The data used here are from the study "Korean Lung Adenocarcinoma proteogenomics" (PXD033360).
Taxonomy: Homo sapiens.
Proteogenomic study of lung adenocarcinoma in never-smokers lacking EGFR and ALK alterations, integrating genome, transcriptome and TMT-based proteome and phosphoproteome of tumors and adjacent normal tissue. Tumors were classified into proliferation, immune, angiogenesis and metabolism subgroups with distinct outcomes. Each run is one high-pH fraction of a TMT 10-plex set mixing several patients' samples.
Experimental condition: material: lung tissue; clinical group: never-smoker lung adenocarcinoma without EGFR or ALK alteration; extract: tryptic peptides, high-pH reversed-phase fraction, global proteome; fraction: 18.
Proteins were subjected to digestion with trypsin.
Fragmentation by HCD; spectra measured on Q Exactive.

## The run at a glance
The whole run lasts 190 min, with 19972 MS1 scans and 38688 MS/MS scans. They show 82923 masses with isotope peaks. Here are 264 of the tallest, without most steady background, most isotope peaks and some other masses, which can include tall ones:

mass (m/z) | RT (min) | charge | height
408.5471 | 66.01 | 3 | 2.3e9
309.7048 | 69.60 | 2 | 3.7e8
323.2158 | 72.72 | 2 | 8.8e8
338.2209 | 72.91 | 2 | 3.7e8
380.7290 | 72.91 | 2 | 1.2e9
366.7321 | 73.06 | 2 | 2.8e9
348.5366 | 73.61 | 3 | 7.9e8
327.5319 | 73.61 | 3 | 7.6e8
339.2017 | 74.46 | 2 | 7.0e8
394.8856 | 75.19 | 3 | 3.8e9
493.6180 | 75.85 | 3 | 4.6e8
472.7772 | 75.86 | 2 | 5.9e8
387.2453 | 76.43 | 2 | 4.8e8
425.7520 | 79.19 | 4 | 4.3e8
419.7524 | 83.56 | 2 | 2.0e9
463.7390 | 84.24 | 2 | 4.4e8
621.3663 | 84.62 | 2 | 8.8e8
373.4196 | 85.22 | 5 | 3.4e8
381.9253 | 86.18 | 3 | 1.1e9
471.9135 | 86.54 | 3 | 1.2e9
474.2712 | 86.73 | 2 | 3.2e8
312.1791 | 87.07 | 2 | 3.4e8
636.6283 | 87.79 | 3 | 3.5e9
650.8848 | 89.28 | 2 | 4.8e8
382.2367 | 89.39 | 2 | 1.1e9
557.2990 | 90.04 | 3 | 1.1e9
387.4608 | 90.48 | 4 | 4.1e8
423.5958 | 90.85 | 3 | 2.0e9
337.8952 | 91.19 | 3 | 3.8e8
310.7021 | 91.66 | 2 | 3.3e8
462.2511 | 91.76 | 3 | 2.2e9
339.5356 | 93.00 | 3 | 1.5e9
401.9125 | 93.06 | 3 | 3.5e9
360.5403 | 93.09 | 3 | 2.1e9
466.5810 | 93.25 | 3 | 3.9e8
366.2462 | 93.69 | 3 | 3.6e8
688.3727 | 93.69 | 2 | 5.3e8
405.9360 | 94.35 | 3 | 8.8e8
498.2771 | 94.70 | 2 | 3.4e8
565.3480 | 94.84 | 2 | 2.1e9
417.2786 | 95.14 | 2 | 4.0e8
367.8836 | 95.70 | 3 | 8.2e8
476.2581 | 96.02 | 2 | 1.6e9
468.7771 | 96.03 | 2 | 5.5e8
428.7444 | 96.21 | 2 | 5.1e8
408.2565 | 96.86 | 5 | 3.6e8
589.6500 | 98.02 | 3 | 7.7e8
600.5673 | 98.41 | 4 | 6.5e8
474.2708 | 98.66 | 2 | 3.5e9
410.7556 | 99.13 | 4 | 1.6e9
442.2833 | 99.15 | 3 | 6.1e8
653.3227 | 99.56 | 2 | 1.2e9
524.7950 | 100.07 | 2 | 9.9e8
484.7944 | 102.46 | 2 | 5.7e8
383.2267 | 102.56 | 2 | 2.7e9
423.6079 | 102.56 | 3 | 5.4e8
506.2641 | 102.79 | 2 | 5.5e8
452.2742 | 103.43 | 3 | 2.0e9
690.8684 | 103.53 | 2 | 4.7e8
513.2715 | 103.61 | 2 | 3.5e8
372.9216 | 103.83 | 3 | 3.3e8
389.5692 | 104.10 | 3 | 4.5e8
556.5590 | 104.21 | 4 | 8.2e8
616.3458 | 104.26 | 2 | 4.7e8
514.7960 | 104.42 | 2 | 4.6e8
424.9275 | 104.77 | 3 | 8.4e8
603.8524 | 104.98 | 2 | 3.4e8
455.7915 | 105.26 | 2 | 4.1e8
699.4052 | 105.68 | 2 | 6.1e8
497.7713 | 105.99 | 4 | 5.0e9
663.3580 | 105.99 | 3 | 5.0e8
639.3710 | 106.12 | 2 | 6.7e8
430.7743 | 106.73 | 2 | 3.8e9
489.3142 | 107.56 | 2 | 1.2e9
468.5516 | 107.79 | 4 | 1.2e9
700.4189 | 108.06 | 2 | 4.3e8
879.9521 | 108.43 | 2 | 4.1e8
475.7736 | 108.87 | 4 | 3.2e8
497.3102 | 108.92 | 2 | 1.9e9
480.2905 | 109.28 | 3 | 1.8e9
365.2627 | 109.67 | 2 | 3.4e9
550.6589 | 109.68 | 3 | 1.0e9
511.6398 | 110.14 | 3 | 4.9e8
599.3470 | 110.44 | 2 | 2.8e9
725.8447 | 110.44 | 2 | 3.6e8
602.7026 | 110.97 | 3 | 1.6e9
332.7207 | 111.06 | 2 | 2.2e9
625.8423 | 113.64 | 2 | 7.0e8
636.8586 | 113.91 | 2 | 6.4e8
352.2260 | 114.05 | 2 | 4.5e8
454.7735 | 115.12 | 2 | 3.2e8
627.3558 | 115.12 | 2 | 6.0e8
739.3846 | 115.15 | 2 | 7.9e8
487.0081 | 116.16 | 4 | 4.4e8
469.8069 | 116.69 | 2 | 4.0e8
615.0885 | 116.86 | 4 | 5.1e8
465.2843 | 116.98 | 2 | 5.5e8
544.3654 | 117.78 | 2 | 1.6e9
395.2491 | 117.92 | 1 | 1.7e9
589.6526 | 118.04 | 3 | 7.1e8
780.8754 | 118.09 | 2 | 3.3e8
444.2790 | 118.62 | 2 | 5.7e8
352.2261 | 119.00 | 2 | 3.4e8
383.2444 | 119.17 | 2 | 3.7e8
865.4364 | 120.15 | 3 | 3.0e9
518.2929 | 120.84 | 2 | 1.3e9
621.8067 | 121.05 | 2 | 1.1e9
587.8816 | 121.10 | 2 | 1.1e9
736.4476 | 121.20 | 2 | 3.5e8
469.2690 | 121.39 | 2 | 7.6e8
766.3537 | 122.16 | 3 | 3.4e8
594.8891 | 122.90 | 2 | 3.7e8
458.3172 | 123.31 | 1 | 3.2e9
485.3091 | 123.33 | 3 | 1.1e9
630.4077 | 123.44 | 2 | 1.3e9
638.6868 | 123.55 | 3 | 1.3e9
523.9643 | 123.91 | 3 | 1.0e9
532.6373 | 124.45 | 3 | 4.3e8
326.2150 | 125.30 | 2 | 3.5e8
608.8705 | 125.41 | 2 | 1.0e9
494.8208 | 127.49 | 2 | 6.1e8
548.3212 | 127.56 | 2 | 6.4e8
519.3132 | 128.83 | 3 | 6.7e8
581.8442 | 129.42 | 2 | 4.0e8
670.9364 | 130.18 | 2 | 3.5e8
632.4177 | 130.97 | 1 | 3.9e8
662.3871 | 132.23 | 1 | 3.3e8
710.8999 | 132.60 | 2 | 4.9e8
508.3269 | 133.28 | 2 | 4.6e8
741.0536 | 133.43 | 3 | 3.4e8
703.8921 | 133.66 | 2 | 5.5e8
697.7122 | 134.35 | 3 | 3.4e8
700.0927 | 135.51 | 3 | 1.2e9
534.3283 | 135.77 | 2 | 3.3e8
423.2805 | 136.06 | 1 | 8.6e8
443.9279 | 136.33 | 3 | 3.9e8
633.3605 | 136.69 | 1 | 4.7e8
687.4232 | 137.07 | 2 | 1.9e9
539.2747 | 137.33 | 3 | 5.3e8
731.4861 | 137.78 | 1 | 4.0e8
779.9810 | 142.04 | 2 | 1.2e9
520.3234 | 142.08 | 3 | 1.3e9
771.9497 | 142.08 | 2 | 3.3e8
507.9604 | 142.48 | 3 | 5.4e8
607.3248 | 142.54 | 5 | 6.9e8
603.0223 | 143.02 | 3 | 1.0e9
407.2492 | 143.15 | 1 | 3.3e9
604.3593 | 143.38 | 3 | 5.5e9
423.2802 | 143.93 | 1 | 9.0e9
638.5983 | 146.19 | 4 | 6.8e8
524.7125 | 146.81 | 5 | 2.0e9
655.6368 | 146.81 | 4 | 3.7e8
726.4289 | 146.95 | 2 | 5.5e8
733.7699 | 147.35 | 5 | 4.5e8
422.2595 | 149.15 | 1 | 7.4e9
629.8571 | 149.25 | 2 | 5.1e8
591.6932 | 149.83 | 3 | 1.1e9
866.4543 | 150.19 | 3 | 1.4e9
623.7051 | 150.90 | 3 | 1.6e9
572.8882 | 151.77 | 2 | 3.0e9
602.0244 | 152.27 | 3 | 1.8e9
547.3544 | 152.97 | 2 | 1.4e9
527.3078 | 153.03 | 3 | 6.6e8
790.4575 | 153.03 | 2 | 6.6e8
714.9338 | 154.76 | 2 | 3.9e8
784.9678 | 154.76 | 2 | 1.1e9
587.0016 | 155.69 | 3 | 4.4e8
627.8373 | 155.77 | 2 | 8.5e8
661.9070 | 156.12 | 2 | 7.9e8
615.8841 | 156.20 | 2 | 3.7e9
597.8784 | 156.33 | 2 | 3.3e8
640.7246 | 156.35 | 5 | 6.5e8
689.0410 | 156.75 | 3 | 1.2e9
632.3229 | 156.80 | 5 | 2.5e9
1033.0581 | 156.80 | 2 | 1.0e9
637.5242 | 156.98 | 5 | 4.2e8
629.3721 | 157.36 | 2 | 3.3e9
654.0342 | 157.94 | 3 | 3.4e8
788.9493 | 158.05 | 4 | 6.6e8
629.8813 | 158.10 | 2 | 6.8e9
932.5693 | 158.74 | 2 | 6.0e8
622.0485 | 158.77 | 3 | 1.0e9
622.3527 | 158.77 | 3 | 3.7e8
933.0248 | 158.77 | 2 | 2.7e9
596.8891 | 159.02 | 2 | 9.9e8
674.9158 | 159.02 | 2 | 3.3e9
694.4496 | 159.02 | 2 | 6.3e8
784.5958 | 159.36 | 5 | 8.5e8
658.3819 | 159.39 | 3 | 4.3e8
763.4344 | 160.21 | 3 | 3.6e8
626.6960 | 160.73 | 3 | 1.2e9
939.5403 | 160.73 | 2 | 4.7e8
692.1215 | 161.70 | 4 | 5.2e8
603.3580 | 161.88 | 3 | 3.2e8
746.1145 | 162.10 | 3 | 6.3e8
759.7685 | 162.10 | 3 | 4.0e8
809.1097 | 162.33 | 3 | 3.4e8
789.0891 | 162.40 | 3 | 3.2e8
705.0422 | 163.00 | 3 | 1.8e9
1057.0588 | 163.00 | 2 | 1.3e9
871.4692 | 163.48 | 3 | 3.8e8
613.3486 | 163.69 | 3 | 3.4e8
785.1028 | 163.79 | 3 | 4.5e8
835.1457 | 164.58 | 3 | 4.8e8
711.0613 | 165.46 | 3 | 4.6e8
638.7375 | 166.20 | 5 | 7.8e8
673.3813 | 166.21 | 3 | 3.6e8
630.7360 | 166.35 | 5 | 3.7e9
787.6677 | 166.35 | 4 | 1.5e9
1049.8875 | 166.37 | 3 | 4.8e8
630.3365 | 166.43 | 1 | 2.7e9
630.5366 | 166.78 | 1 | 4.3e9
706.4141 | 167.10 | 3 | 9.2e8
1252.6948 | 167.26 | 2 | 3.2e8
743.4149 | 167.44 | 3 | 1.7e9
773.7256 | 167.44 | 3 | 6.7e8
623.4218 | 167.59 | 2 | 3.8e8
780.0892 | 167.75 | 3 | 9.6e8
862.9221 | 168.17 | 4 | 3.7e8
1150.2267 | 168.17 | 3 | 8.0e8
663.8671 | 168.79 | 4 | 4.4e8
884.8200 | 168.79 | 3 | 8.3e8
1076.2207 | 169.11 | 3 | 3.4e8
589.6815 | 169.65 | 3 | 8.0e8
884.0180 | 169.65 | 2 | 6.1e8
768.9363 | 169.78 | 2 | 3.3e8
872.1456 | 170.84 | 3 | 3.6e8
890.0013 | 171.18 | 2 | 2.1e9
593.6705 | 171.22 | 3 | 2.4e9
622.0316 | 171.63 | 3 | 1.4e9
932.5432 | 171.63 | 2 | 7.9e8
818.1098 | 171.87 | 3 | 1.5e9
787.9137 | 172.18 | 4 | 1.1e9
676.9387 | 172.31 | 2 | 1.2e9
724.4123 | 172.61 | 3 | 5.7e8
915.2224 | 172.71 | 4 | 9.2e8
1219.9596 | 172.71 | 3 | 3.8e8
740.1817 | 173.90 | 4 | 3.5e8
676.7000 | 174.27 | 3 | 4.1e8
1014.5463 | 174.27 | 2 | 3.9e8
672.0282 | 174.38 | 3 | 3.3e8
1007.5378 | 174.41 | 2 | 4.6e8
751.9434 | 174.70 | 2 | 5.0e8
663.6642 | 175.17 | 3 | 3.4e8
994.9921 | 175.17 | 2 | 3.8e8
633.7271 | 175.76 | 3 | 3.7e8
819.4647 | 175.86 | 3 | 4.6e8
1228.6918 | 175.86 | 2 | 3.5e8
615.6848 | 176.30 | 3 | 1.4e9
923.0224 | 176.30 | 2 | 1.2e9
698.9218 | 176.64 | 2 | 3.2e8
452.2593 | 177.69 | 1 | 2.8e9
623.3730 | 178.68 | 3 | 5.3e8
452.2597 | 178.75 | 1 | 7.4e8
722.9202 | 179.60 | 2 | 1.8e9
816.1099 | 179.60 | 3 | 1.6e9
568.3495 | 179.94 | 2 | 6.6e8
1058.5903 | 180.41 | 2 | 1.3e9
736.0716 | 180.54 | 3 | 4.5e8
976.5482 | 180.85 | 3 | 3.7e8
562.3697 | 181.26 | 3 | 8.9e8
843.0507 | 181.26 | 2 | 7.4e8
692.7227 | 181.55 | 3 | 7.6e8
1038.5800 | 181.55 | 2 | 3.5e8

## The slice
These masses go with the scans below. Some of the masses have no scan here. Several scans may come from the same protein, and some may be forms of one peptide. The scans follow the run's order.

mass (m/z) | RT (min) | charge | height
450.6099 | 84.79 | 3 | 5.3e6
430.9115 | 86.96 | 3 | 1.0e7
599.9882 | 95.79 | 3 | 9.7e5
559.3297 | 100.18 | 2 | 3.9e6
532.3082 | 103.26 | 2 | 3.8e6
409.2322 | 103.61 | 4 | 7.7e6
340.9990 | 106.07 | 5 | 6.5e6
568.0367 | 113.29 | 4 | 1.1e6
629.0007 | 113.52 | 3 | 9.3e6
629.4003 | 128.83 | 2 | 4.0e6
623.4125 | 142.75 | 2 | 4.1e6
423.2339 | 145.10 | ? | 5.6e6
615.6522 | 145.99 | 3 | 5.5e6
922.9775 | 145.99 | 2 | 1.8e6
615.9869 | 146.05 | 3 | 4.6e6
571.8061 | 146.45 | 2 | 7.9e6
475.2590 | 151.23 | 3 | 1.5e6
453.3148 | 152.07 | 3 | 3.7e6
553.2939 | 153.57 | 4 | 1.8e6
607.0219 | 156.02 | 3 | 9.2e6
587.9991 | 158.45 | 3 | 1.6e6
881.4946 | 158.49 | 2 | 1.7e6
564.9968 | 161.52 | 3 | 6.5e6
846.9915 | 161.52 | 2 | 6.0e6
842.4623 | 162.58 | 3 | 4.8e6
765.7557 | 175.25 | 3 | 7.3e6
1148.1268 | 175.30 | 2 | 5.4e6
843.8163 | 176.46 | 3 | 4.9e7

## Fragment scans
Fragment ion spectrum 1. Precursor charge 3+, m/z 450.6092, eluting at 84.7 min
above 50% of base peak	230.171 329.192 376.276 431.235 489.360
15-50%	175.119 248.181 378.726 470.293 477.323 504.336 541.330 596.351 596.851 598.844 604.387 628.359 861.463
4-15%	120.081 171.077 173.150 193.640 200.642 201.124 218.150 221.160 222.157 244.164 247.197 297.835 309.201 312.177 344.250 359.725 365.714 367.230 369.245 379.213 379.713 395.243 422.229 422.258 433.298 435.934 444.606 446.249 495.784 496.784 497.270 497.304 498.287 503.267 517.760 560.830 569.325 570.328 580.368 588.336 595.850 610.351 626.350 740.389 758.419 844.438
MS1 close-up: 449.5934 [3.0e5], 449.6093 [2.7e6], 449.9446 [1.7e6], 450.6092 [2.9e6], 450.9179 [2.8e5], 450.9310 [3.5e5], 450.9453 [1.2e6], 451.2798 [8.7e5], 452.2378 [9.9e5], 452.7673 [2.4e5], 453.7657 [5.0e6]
Top hit: (tmt)-RTASTDLK(tmt)
Assignment confidence: high
Source protein: Rab11 family-interacting protein 1 (RAB11FIP1, Q6WKZ4)
What each peak is: 193.64 b1²⁺, 230.17 intact tag, 244.16 b2²⁺, 376.28 y1, 422.23 b6-H2O²⁺, 431.24 b6²⁺, 444.61 precursor-H2O³⁺, 470.29 b2-NH3, 489.36 y2, 541.33 b3-NH3, 604.39 y3, 628.36 b4-NH3, 844.44 b6-NH3, 861.46 b6

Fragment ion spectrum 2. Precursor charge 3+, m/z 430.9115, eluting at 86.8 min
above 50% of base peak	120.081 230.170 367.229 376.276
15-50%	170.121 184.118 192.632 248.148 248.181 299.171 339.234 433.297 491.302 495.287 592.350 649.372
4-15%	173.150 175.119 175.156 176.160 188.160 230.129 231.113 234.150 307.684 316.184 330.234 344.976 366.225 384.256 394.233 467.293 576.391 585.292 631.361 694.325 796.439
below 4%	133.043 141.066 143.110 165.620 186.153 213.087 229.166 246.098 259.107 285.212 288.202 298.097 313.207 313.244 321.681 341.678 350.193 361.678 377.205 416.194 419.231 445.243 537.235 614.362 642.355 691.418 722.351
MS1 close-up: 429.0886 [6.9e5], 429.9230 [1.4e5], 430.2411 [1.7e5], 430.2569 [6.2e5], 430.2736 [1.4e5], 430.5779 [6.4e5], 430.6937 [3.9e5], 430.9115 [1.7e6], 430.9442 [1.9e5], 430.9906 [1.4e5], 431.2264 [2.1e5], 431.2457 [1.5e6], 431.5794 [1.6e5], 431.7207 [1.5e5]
Top hit: (tmt)-HQFGTDK(tmt)
Assignment confidence: very high
Source protein: SR-related and CTD-associated factor 4 (SCAF4, O95104)
What each peak is: 120.08 imm(F), 184.12 b1²⁺, 230.17 intact tag, 248.15 b2²⁺, 316.18 y4-H2O²⁺, 321.68 b3²⁺, 339.23 a1, 341.68 b4-NH3²⁺, 350.19 b4²⁺, 367.23 b1, 376.28 y1, 467.29 a2, 491.30 y2, 495.29 b2, 592.35 y3, 614.36 a3, 631.36 y4-H2O, 642.36 b3, 649.37 y4, 796.44 y5

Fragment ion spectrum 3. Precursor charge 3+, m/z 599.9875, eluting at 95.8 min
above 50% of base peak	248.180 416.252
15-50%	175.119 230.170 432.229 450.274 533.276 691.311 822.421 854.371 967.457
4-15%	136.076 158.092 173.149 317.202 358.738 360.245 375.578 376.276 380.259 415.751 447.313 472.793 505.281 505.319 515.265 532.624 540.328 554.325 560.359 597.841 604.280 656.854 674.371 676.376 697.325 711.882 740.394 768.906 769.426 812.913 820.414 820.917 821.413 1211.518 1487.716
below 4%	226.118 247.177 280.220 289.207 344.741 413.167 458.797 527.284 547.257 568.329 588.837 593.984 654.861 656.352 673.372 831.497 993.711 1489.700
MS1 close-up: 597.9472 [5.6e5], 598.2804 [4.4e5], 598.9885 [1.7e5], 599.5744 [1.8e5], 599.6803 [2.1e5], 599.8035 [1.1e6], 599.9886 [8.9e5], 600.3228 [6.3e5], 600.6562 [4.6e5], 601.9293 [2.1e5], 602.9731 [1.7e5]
Top hit: (tmt)-K(tmt)EDIYSGGGGGGSR
Assignment confidence: very high
Source protein: Heterogeneous nuclear ribonucleoprotein A0 (HNRNPA0, Q13151)
What each peak is: 136.08 imm(Y), 158.09 y1-NH3, 175.12 y1, 230.17 intact tag, 358.74 b2²⁺, 416.25 b3²⁺, 472.79 b4²⁺, 547.26 y7, 554.33 b5²⁺, 588.84 b6-H2O²⁺, 593.98 precursor-H2O³⁺, 597.84 b6²⁺, 604.28 y8, 654.86 b8²⁺, 674.37 b9-H2O²⁺, 691.31 y9, 711.88 b10²⁺, 740.39 b11²⁺, 768.91 b12²⁺, 831.50 b3, 854.37 y10, 967.46 y11, 1211.52 y13

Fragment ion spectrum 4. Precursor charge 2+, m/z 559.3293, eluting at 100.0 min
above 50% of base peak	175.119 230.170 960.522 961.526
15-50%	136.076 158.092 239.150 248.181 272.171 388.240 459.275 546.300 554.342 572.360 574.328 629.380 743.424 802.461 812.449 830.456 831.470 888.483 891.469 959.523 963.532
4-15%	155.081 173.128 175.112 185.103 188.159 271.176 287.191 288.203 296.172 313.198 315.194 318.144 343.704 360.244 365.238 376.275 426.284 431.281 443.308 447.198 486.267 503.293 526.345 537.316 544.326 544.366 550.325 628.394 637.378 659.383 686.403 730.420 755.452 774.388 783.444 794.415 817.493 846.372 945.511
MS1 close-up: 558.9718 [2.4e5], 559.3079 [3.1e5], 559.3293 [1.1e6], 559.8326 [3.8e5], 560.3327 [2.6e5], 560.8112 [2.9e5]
Top hit: (tmt)-GTALGGGSIR
Assignment confidence: very high
Source protein: WAS/WASL-interacting protein family member 1 (WIPF1, O43516)
What each peak is: 158.09 y1-NH3, 175.12 y1, 230.17 intact tag, 271.18 y2-NH3, 287.19 b1, 288.20 y2, 360.24 a2, 388.24 b2, 431.28 a3, 459.28 b3, 544.37 a4, 546.30 y6, 550.33 precursor-H2O²⁺, 572.36 b4, 629.38 b5, 659.38 y7, 686.40 b6, 730.42 y8, 743.42 b7, 802.46 a8, 812.45 b8-H2O, 830.46 b8, 831.47 y9

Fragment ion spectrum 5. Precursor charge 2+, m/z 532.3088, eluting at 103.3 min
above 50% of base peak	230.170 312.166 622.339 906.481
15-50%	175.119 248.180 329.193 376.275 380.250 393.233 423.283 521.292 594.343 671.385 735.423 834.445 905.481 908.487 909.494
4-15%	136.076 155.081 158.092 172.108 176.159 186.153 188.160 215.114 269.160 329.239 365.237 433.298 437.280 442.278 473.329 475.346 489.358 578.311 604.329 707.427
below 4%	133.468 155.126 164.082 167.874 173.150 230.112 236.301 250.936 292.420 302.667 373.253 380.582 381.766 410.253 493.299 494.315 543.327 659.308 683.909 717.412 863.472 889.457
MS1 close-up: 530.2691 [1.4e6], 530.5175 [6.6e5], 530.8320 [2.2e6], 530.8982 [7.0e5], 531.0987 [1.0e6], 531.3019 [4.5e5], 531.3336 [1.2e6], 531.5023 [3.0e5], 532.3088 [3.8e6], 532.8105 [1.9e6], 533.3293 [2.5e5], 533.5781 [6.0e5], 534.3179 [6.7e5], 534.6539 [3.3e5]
Top hit: (tmt)-YQTLPGR
Assignment confidence: very high
Source protein: Pleckstrin homology domain-containing family A member 7 (PLEKHA7, Q6IQ23)
What each peak is: 136.08 imm(Y), 155.08 internal PG, 158.09 y1-NH3, 175.12 y1, 215.11 y2-NH3, 230.11 internal QT, 230.17 intact tag, 312.17 y3-NH3, 329.19 y3, 365.24 a1, 393.23 b1, 442.28 y4, 493.30 a2, 521.29 b2, 543.33 y5, 594.34 a3, 604.33 b3-H2O, 622.34 b3, 671.39 y6, 707.43 a4, 717.41 b4-H2O, 735.42 b4

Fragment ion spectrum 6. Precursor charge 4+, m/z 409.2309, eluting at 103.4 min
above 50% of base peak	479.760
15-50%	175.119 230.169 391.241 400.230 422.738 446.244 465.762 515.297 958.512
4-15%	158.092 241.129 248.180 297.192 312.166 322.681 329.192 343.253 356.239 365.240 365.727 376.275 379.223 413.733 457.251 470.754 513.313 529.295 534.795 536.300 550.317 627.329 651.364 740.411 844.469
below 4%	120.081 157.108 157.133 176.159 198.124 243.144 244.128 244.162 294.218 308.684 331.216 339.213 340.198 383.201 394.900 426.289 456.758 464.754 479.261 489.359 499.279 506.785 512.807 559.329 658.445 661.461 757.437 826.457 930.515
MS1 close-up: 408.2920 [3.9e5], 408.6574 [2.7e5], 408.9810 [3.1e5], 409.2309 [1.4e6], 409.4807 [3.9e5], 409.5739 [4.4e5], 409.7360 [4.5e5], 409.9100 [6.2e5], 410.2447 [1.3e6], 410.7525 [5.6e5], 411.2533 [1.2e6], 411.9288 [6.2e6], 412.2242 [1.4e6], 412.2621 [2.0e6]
Top hit: (tmt)-REELSNVLAAM(ox)R
Assignment confidence: high
Source protein: Large ribosomal subunit protein eL36 (RPL36, Q9Y3U8)
What each peak is: 157.11 y1-H2O, 158.09 y1-NH3, 175.12 y1, 230.17 intact tag, 322.68 b3²⁺, 329.19 y3-CH4SO, 379.22 b4²⁺, 400.23 y4-CH4SO, 413.73 b5-H2O²⁺, 422.74 b5²⁺, 470.75 b6-H2O²⁺, 479.76 b6²⁺, 513.31 y5-CH4SO, 529.30 b7²⁺, 627.33 b3-NH3, 740.41 b4-NH3, 757.44 b4, 826.46 b5-H2O, 844.47 b5, 930.52 a6, 958.51 b6

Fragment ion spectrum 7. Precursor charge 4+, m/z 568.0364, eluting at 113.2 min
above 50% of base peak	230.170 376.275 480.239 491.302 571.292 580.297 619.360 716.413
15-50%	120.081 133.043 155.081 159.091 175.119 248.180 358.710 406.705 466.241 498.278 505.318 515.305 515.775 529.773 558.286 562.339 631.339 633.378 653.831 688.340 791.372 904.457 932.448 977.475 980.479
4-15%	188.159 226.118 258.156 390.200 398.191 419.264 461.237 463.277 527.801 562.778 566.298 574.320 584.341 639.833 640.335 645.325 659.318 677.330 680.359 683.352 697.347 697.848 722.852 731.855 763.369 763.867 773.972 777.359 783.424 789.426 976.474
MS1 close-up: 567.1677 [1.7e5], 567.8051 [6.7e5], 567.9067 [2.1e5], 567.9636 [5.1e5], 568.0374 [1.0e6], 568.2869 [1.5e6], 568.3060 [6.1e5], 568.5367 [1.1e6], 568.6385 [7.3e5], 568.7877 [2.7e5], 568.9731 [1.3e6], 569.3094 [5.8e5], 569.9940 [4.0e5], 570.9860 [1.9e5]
Top hit: (tmt)-RC(cam)HEFVTFSC(cam)PGADK(tmt)
Assignment confidence: very high
Source protein: Protein kinase C alpha type (PRKCA, P17252) (or a close relative)
What each peak is: 120.08 imm(F), 133.04 imm(C(cam)), 155.08 internal PG, 226.12 internal PGA, 230.17 intact tag, 358.71 y5²⁺, 376.28 y1, 398.19 b4-NH3²⁺, 406.71 b4²⁺, 480.24 b5²⁺, 491.30 y2, 529.77 b6²⁺, 562.34 y3, 571.29 b7-H2O²⁺, 580.30 b7²⁺, 619.36 y4, 653.83 b8²⁺, 688.34 b9-H2O²⁺, 697.35 b9²⁺, 697.85 b9²⁺ iso1, 716.41 y5, 777.36 b10²⁺
Probable second peptide in the scan: (tmt)-C(cam)ALGWDHQEK(tmt), 3+, precursor 567.96. Ions: 461.24 b2, 505.32 y2, 574.32 b3, 631.34 b4, 633.38 y3, 932.45 b6

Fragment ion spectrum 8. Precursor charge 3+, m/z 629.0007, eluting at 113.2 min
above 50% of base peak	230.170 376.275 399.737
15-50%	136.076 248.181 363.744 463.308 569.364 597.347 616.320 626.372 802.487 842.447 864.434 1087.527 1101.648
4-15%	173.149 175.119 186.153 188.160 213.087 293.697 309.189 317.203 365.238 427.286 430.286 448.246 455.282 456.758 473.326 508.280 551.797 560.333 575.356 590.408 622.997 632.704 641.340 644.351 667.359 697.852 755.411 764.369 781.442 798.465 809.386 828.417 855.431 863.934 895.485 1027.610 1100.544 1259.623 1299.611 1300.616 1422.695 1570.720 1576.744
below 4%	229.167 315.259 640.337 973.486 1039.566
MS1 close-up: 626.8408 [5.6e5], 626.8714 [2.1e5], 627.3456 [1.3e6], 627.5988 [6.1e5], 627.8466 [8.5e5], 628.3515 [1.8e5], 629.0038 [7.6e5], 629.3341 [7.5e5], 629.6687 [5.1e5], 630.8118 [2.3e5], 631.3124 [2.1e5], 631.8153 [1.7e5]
Top hit: (tmt)-SIRPDNMSEYSK(tmt)
Assignment confidence: very high
Source protein: Histone deacetylase 1 (HDAC1, Q13547) (or a close relative)
What each peak is: 136.08 imm(Y), 213.09 internal PD, 230.17 intact tag, 293.70 b3²⁺, 317.20 b1, 376.28 y1, 399.74 b5²⁺, 430.29 b2, 448.25 b6-NH3²⁺, 456.76 b6²⁺, 463.31 y2, 569.36 b3-NH3, 623.00 precursor-H2O³⁺, 626.37 y3, 755.41 y4, 781.44 b5-NH3, 798.47 b5, 842.45 y5, 895.49 b6-NH3, 973.49 y6, 1087.53 y7, 1259.62 b9, 1299.61 y9, 1422.70 b10

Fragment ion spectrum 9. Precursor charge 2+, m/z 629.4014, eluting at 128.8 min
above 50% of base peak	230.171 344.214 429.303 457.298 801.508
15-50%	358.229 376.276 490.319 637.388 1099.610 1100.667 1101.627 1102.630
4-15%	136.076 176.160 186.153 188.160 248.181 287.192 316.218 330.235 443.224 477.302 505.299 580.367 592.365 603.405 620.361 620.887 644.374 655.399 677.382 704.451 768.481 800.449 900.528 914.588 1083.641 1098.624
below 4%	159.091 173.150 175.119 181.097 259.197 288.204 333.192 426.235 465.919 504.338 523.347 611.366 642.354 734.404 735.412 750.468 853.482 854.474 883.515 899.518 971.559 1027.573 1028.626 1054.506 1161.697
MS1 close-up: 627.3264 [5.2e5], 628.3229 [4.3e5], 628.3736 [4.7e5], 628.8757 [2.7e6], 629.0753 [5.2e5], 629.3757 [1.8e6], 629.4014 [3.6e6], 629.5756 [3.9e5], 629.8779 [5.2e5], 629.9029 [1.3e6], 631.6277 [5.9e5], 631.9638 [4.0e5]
Top hit: (tmt)-NLPTINK(tmt)
Assignment confidence: very high
Source protein: Galectin-9B (LGALS9B, Q3B8N2) (or a close relative)
What each peak is: 230.17 intact tag, 316.22 a1, 344.21 b1, 376.28 y1, 426.24 internal PTIN, 429.30 a2, 457.30 b2, 490.32 y2, 603.41 y3, 620.89 precursor-NH3²⁺, 637.39 b4-H2O, 655.40 b4, 704.45 y4, 750.47 b5-H2O, 768.48 b5, 801.51 y5, 914.59 y6

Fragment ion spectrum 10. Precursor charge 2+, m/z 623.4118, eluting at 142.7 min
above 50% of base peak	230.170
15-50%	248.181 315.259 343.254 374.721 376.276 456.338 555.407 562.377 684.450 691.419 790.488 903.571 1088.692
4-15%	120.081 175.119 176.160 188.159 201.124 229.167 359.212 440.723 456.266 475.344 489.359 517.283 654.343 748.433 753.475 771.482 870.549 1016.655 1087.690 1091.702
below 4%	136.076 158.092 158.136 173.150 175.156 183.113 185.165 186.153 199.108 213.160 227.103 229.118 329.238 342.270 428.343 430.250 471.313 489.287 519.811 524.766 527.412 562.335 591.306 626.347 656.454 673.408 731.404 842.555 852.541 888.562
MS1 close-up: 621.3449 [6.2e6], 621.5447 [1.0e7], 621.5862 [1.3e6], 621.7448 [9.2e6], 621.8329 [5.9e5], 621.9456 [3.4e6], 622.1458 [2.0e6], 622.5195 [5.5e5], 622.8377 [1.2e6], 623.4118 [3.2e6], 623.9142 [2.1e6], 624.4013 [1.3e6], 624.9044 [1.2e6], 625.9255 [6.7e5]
Top hit: (tmt)-ILVESVK(tmt)
Assignment confidence: very high
Source protein: Pleckstrin homology domain-containing family A member 7 (PLEKHA7, Q6IQ23)
What each peak is: 185.17 internal LV-CO, 201.12 internal VE-CO, 213.16 internal LV, 229.12 internal VE, 230.17 intact tag, 315.26 a1, 343.25 b1, 376.28 y1, 428.34 a2, 456.34 b2, 475.34 y2, 527.41 a3, 555.41 b3, 562.38 y3, 656.45 a4, 673.41 y4-H2O, 684.45 b4, 691.42 y4, 753.48 b5-H2O, 771.48 b5, 790.49 y5, 842.56 a6, 852.54 b6-H2O, 870.55 b6, 903.57 y6

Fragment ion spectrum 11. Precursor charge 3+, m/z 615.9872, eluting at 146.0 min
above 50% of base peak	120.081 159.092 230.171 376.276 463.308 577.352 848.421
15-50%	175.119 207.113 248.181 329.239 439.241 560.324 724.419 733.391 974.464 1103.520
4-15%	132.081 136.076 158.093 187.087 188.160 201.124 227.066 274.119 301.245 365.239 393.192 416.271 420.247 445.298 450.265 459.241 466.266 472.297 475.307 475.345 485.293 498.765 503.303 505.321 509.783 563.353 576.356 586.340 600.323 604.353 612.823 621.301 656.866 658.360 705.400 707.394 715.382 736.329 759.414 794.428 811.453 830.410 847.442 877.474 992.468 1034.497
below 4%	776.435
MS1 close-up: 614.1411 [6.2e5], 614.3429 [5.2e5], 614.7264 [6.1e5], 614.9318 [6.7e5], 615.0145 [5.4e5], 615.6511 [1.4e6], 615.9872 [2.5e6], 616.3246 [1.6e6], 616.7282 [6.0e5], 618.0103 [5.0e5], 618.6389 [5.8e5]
Top hit: (tmt)-VSSTEDWSFNSK(tmt) with an M+1 precursor
Assignment confidence: very high
Source protein: Beta-mannosidase (MANBA, O00462)
What each peak is: 120.08 imm(F), 159.09 imm(W), 230.17 intact tag, 274.12 internal WS, 301.25 a1, 329.24 b1, 376.28 y1, 416.27 b2, 445.30 y2-H2O, 463.31 y2, 475.31 a3, 485.29 b3-H2O, 503.30 b3, 560.32 y3-NH3, 576.36 a4, 577.35 y3, 586.34 b4-H2O, 604.35 b4, 621.30 y8²⁺, 705.40 a5, 707.39 y4-NH3, 715.38 b5-H2O, 724.42 y4, 733.39 b5, 794.43 y5-NH3, 811.45 y5, 830.41 b6-H2O, 848.42 b6, 1034.50 b7, 1103.52 b8-H2O

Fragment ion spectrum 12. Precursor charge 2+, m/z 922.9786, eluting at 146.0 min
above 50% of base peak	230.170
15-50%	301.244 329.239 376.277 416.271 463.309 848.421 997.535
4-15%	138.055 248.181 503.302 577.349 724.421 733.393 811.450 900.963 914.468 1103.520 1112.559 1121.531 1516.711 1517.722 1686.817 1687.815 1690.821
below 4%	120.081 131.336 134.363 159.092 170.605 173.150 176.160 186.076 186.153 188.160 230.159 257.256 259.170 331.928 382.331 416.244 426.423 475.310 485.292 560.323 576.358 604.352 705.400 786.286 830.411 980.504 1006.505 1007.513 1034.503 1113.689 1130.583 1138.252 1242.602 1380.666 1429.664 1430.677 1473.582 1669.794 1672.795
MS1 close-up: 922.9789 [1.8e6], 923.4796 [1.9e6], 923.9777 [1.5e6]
Top hit: (tmt)-VSSTEDWSFNSK(tmt)
Assignment confidence: very high
Source protein: Beta-mannosidase (MANBA, O00462)
What each peak is: 120.08 imm(F), 159.09 imm(W), 230.17 intact tag, 301.24 a1, 329.24 b1, 376.28 y1, 416.27 b2, 463.31 y2, 475.31 a3, 485.29 b3-H2O, 503.30 b3, 560.32 y3-NH3, 576.36 a4, 577.35 y3, 604.35 b4, 705.40 a5, 724.42 y4, 733.39 b5, 811.45 y5, 830.41 b6-H2O, 848.42 b6, 914.47 precursor-NH3²⁺, 980.50 y6-NH3, 997.54 y6, 1006.51 a7, 1007.51 a7 iso1, 1034.50 b7, 1103.52 b8-H2O, 1112.56 y7, 1121.53 b8, 1516.71 y11, 1517.72 y11 iso1

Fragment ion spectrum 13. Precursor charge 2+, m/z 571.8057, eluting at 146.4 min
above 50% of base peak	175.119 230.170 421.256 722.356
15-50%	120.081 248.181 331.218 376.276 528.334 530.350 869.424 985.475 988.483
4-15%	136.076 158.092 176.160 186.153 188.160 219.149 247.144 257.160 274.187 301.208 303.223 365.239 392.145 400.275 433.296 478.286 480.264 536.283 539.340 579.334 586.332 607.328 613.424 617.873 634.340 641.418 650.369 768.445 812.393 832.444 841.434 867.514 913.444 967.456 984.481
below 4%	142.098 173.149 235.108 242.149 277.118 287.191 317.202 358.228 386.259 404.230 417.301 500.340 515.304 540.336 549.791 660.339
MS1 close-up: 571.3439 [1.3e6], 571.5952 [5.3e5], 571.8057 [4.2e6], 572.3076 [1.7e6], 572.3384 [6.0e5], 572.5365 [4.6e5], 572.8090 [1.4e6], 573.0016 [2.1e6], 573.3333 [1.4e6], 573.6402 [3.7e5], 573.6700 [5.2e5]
Top hit: (tmt)-TFEDFVR
Assignment confidence: very high
Source protein: Acetyl-CoA carboxylase 1 (ACACA, Q13085)
What each peak is: 120.08 imm(F), 158.09 y1-NH3, 175.12 y1, 219.15 internal FV-CO, 230.17 intact tag, 247.14 internal FV, 257.16 y2-NH3, 274.19 y2, 277.12 internal FE, 303.22 a1, 331.22 b1, 392.15 internal FED, 404.23 y3-NH3, 421.26 y3, 478.29 b2, 536.28 y4, 579.33 a3, 607.33 b3, 722.36 b4, 812.39 y6, 841.43 a5, 869.42 b5

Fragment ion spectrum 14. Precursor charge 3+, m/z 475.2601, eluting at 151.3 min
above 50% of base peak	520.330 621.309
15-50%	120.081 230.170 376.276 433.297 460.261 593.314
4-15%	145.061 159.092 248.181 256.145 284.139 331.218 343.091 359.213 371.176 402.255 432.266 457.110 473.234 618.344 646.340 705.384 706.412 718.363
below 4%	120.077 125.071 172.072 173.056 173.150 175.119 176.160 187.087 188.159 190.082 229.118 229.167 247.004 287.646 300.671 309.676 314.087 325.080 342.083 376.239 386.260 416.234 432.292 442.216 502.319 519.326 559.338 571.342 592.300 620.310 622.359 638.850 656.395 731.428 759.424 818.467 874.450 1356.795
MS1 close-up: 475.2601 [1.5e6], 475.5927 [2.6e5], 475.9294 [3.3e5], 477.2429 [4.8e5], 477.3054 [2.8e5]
Top hit: (tmt)-EDFPWSGK(tmt)
Assignment confidence: very high
Source protein: ATP-dependent DNA helicase Q1 (RECQL, P46063)
What each peak is: 120.08 imm(F), 145.06 internal SG, 159.09 imm(W), 230.17 intact tag, 256.15 internal PW-CO, 284.14 internal PW, 331.22 a1, 359.21 b1, 376.28 y1, 433.30 y2, 502.32 y3-H2O, 520.33 y3, 593.31 a3, 621.31 b3, 706.41 y4, 718.36 b4

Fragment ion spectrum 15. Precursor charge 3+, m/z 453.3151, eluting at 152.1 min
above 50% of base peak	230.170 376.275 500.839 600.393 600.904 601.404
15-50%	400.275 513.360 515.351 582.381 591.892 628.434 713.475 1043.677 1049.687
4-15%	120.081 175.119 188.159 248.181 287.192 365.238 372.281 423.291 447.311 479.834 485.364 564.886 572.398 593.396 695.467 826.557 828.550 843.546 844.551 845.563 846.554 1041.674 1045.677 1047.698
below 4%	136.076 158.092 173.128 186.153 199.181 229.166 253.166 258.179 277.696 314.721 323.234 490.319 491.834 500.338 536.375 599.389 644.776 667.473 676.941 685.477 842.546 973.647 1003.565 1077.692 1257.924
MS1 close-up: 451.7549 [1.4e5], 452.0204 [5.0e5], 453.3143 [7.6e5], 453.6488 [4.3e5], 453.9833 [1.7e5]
Top hit: (tmt)-GLLSILRK(tmt)
Assignment confidence: very high
Source protein: ADP-ribosylation factor-like protein 3 (ARL3, P36405)
What each peak is: 230.17 intact tag, 258.18 y2-NH3²⁺, 287.19 b1, 314.72 y3-NH3²⁺, 323.23 y3²⁺, 372.28 a2, 376.28 y1, 400.28 b2, 423.29 y5²⁺, 447.31 precursor-H2O³⁺, 479.83 y6²⁺, 485.36 a3, 491.83 b7²⁺, 513.36 b3, 515.35 y2-NH3, 536.38 y7²⁺, 572.40 a4, 582.38 b4-H2O, 600.39 b4, 628.43 y3-NH3, 685.48 a5, 695.47 b5-H2O, 713.48 b5, 826.56 b6, 828.55 y5-NH3

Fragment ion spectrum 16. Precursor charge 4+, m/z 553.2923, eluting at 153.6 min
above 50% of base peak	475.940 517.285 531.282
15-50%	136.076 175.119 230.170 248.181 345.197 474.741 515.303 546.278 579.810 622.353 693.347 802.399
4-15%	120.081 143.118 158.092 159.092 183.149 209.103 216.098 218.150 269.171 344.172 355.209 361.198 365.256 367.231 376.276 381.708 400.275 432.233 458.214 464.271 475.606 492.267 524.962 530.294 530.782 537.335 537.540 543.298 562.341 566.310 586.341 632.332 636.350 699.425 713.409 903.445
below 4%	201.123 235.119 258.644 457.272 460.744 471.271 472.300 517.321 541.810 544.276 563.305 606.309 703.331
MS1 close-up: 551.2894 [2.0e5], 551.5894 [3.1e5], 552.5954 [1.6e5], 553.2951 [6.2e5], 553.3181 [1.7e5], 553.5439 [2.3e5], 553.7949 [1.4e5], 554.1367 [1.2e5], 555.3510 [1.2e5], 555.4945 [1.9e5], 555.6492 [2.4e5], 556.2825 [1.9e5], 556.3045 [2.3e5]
Top hit: (tmt)-DFNREGLPLM(ox)VFANWR
Assignment confidence: very high
Source protein: Acetyl-CoA carboxylase 1 (ACACA, Q13085)
What each peak is: 120.08 imm(F), 158.09 y1-NH3, 159.09 imm(W), 175.12 y1, 230.17 intact tag, 344.17 y2-NH3, 345.20 b1, 361.20 y2, 381.71 b4²⁺, 458.21 y3-NH3, 464.27 a2, 474.74 b6²⁺, 492.27 b2, 531.28 b7²⁺, 546.28 y4, 579.81 b8²⁺, 606.31 b3, 636.35 b9²⁺, 693.35 y5

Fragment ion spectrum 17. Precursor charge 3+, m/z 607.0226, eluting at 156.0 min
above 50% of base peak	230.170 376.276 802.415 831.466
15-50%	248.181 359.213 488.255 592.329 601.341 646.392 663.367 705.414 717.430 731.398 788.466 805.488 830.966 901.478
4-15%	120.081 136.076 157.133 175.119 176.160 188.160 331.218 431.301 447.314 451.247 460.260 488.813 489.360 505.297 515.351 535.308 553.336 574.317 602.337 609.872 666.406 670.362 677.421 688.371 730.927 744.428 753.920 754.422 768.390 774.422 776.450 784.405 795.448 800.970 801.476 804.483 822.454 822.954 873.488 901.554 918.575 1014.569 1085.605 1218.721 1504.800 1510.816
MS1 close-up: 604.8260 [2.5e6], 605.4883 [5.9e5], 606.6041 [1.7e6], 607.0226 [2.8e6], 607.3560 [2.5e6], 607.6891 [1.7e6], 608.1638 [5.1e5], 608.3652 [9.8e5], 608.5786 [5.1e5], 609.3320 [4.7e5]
Top hit: (tmt)-EELSNVLAAMRK(tmt)
Assignment confidence: very high
Source protein: Large ribosomal subunit protein eL36 (RPL36, Q9Y3U8)
What each peak is: 230.17 intact tag, 331.22 a1, 359.21 b1, 376.28 y1, 460.26 a2, 488.26 b2, 515.35 y2-NH3, 601.34 b3, 646.39 y3-NH3, 666.41 y10²⁺, 670.36 b4-H2O, 688.37 b4, 717.43 y4-NH3, 730.93 y11²⁺, 774.42 a5, 784.41 b5-H2O, 788.47 y5-NH3, 802.42 b5, 805.49 y5, 873.49 a6, 901.48 b6, 901.55 y6-NH3, 918.58 y6, 1014.57 b7, 1085.61 b8, 1218.72 y9

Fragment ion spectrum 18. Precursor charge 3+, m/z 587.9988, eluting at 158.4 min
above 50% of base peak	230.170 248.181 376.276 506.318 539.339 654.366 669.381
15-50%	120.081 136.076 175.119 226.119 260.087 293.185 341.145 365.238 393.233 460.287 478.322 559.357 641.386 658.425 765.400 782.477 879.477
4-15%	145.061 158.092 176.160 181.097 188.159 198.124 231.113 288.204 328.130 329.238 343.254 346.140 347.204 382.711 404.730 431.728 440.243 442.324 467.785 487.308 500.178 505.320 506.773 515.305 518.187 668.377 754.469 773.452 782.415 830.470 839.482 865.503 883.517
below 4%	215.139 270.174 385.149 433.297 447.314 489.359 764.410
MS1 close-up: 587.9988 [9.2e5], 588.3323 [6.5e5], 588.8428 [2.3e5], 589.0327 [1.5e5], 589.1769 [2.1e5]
Top hit: (tmt)-YLYLTPQDYK(tmt)
Assignment confidence: very high
Source protein: Acetyl-CoA carboxylase 1 (ACACA, Q13085)
What each peak is: 136.08 imm(Y), 198.12 internal PQ-CO, 215.14 internal LT, 226.12 internal PQ, 230.17 intact tag, 270.17 y2²⁺, 341.15 internal PQD, 365.24 a1, 376.28 y1, 382.71 y4-H2O²⁺, 393.23 b1, 431.73 y5-NH3²⁺, 440.24 y5²⁺, 478.32 a2, 506.32 b2, 539.34 y2, 641.39 a3, 654.37 y3, 669.38 b3, 764.41 y4-H2O, 765.40 y4-NH3, 865.50 b5-H2O, 879.48 y5, 883.52 b5

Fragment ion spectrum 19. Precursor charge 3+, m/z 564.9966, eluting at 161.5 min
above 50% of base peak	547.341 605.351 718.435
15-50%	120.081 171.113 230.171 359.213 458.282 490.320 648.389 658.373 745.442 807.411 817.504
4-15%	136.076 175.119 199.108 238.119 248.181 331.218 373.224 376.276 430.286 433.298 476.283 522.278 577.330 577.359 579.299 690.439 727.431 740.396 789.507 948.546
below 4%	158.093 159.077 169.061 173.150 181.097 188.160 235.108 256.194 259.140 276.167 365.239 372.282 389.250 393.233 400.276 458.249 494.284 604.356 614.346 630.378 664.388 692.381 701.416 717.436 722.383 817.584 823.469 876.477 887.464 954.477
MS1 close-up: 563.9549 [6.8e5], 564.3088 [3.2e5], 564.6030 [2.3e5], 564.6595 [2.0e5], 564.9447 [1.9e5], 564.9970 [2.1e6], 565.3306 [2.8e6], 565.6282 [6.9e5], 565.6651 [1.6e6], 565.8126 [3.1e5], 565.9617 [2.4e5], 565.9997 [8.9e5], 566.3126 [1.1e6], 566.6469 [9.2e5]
Top hit: (tmt)-EVFLVMPTGGGK(tmt)
Assignment confidence: very high
Source protein: ATP-dependent DNA helicase Q1 (RECQL, P46063)
What each peak is: 120.08 imm(F), 159.08 internal TG, 171.11 internal PT-CO, 181.10 internal PT-H2O, 199.11 internal PT, 230.17 intact tag, 331.22 a1, 359.21 b1, 373.22 y6²⁺, 376.28 y1, 430.29 a2, 433.30 y2, 458.28 b2, 490.32 y3, 547.34 y4, 577.36 a3, 605.35 b3, 630.38 y5-H2O, 648.39 y5, 690.44 a4, 718.44 b4, 727.43 y6-H2O, 745.44 y6, 789.51 a5, 817.50 b5, 876.48 y7, 948.55 b6

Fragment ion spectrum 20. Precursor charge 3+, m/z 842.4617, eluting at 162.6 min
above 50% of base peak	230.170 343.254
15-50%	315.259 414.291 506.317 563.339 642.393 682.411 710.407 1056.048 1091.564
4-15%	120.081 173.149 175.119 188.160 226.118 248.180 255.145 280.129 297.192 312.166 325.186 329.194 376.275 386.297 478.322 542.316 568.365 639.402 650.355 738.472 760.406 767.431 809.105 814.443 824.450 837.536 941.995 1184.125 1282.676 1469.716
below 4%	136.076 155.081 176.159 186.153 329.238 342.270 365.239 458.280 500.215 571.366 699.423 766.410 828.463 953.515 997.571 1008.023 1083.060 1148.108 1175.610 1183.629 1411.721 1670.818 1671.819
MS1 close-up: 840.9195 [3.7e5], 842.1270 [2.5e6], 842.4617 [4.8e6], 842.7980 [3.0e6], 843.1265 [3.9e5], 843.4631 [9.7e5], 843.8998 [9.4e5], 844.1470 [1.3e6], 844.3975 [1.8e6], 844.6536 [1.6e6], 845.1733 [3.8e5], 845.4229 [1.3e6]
Top hit: (tmt)-IAPGAVVC(cam)VESEIRGDVTIGPR with an M+1 precursor
Assignment confidence: very high
Source protein: Dynactin subunit 6 (DCTN6, O00399)
What each peak is: 155.08 internal PG, 175.12 y1, 226.12 internal APG, 230.17 intact tag, 255.15 y2-NH3, 312.17 y3-NH3, 315.26 a1, 325.19 internal PGAV, 329.19 y3, 343.25 b1, 386.30 a2, 414.29 b2, 542.32 y10²⁺, 568.37 b4, 639.40 b5, 642.39 y6, 650.36 y12²⁺, 738.47 b6, 814.44 y8, 837.54 b7, 942.00 b16²⁺, 953.52 y9-NH3, 997.57 b8, 1056.05 y20²⁺, 1083.06 y21-NH3²⁺, 1091.56 y21²⁺, 1282.68 y12-NH3, 1411.72 y13-NH3, 1670.82 y15-NH3, 1671.82 y15-NH3 iso1

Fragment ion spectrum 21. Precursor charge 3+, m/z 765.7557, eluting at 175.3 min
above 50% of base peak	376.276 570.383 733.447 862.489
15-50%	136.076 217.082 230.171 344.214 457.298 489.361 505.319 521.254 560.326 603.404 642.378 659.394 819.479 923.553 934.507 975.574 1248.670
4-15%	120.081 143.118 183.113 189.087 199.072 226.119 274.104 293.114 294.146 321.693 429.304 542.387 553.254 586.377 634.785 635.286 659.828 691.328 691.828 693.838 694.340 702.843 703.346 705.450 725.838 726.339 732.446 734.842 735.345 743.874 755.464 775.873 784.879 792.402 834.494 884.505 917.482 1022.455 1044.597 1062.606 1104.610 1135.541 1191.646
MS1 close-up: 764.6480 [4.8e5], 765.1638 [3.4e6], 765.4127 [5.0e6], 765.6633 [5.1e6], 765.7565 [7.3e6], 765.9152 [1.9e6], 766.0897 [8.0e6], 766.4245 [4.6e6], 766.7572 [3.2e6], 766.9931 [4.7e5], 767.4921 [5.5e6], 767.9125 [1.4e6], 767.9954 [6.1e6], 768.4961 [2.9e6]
Top hit: (tmt)-NLLYELSEGIDSENLK(tmt)
Assignment confidence: very high
Source protein: Caspase-10 (CASP10, Q92851)
What each peak is: 136.08 imm(Y), 189.09 internal SE-CO, 199.07 internal SE-H2O, 217.08 internal SE, 230.17 intact tag, 274.10 internal SEG, 293.11 internal YE, 344.21 b1, 376.28 y1, 429.30 a2, 457.30 b2, 489.36 y2, 542.39 a3, 570.38 b3, 586.38 y3-NH3, 603.40 y3, 705.45 a4, 732.45 y4, 733.45 b4, 819.48 y5, 834.49 a5, 862.49 b5, 917.48 y6-NH3, 934.51 y6, 975.57 b6, 1044.60 b7-H2O, 1062.61 b7, 1104.61 y8, 1191.65 b8, 1248.67 b9

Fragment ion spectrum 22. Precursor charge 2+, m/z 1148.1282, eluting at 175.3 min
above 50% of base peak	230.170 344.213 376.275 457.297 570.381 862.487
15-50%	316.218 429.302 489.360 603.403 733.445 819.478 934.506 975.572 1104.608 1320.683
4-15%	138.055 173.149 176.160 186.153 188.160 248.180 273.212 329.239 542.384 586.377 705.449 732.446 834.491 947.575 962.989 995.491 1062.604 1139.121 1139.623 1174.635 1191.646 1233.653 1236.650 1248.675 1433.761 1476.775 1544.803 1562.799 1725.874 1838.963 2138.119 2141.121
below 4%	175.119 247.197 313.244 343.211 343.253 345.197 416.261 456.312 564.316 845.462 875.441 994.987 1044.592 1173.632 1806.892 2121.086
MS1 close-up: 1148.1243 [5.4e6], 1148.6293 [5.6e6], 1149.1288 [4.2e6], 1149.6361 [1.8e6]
Same neutral mass as scan 21, at another charge and at about the same time. Shared peaks include that scan's b9, y1, y2, y3, y4, y5, y6 and y8.
Top hit: (tmt)-NLLYELSEGIDSENLK(tmt)
Assignment confidence: very high
Source protein: Caspase-10 (CASP10, Q92851)
What each peak is: 230.17 intact tag, 316.22 a1, 344.21 b1, 376.28 y1, 429.30 a2, 457.30 b2, 489.36 y2, 542.38 a3, 570.38 b3, 586.38 y3-NH3, 603.40 y3, 705.45 a4, 732.45 y4, 733.45 b4, 819.48 y5, 834.49 a5, 845.46 b5-NH3, 862.49 b5, 934.51 y6, 947.58 a6, 975.57 b6, 1044.59 b7-H2O, 1062.60 b7, 1104.61 y8, 1139.12 precursor-H2O²⁺, 1139.62 precursor-NH3²⁺, 1173.63 b8-H2O, 1191.65 b8, 1233.65 y9, 1248.68 b9, 1320.68 y10, 1433.76 y11, 1476.78 b11, 1544.80 y12-H2O, 1562.80 y12, 1725.87 y13, 1806.89 b14, 1838.96 y14

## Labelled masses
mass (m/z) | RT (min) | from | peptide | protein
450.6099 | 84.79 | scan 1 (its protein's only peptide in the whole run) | (tmt)-RTASTDLK(tmt) | RAB11FIP1 (rests on one peptide)
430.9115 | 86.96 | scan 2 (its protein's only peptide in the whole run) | (tmt)-HQFGTDK(tmt) | SCAF4 (rests on one peptide)
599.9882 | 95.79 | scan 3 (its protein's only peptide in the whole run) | (tmt)-K(tmt)EDIYSGGGGGGSR | HNRNPA0 (rests on one peptide)
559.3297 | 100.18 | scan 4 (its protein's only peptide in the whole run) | (tmt)-GTALGGGSIR | WIPF1 (rests on one peptide)
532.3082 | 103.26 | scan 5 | (tmt)-YQTLPGR | PLEKHA7
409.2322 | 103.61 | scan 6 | (tmt)-REELSNVLAAM(ox)R | RPL36
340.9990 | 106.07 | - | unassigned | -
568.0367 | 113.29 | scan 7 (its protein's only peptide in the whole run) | (tmt)-RC(cam)HEFVTFSC(cam)PGADK(tmt) | PRKCA (or a close relative) (rests on one peptide)
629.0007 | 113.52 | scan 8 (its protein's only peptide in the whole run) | (tmt)-SIRPDNMSEYSK(tmt) | HDAC1 (or a close relative) (rests on one peptide)
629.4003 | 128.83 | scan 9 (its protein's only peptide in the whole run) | (tmt)-NLPTINK(tmt) | LGALS9B (or a close relative) (rests on one peptide)
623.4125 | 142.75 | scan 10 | (tmt)-ILVESVK(tmt) | PLEKHA7
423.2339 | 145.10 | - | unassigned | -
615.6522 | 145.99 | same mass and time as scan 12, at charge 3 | (tmt)-VSSTEDWSFNSK(tmt) | MANBA
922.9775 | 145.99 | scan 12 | (tmt)-VSSTEDWSFNSK(tmt) | MANBA
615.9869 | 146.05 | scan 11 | (tmt)-VSSTEDWSFNSK(tmt) with an M+1 precursor | MANBA
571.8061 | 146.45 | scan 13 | (tmt)-TFEDFVR | ACACA
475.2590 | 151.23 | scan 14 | (tmt)-EDFPWSGK(tmt) | RECQL
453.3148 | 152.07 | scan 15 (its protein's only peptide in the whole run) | (tmt)-GLLSILRK(tmt) | ARL3 (rests on one peptide)
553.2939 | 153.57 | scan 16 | (tmt)-DFNREGLPLM(ox)VFANWR | ACACA
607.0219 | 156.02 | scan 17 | (tmt)-EELSNVLAAMRK(tmt) | RPL36
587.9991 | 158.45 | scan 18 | (tmt)-YLYLTPQDYK(tmt) | ACACA
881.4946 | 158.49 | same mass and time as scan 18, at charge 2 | (tmt)-YLYLTPQDYK(tmt) | ACACA
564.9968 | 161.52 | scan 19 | (tmt)-EVFLVMPTGGGK(tmt) | RECQL
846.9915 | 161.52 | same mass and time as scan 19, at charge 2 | (tmt)-EVFLVMPTGGGK(tmt) | RECQL
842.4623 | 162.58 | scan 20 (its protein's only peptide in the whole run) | (tmt)-IAPGAVVC(cam)VESEIRGDVTIGPR with an M+1 precursor | DCTN6 (rests on one peptide)
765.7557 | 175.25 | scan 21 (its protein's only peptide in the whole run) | (tmt)-NLLYELSEGIDSENLK(tmt) | CASP10 (rests on one peptide)
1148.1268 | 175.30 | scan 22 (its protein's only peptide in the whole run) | (tmt)-NLLYELSEGIDSENLK(tmt) | CASP10 (rests on one peptide)
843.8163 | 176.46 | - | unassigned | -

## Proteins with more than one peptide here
- Scans 5 and 10: 2 peptides of Pleckstrin homology domain-containing family A member 7 (PLEKHA7, Q6IQ23). These scans cover residues 831-837 and 1011-1017 of its 1121 residues.
- Scans 6 and 17: 2 peptides of Large ribosomal subunit protein eL36 (RPL36, Q9Y3U8). These scans cover residues 87-99 of its 105 residues.
- Scans 13, 16 and 18: 3 peptides of Acetyl-CoA carboxylase 1 (ACACA, Q13085). These scans cover residues 1241-1247, 1750-1759 and 2032-2047 of its 2346 residues.
- Scans 14 and 19: 2 peptides of ATP-dependent DNA helicase Q1 (RECQL, P46063). These scans cover residues 71-78 and 108-119 of its 649 residues.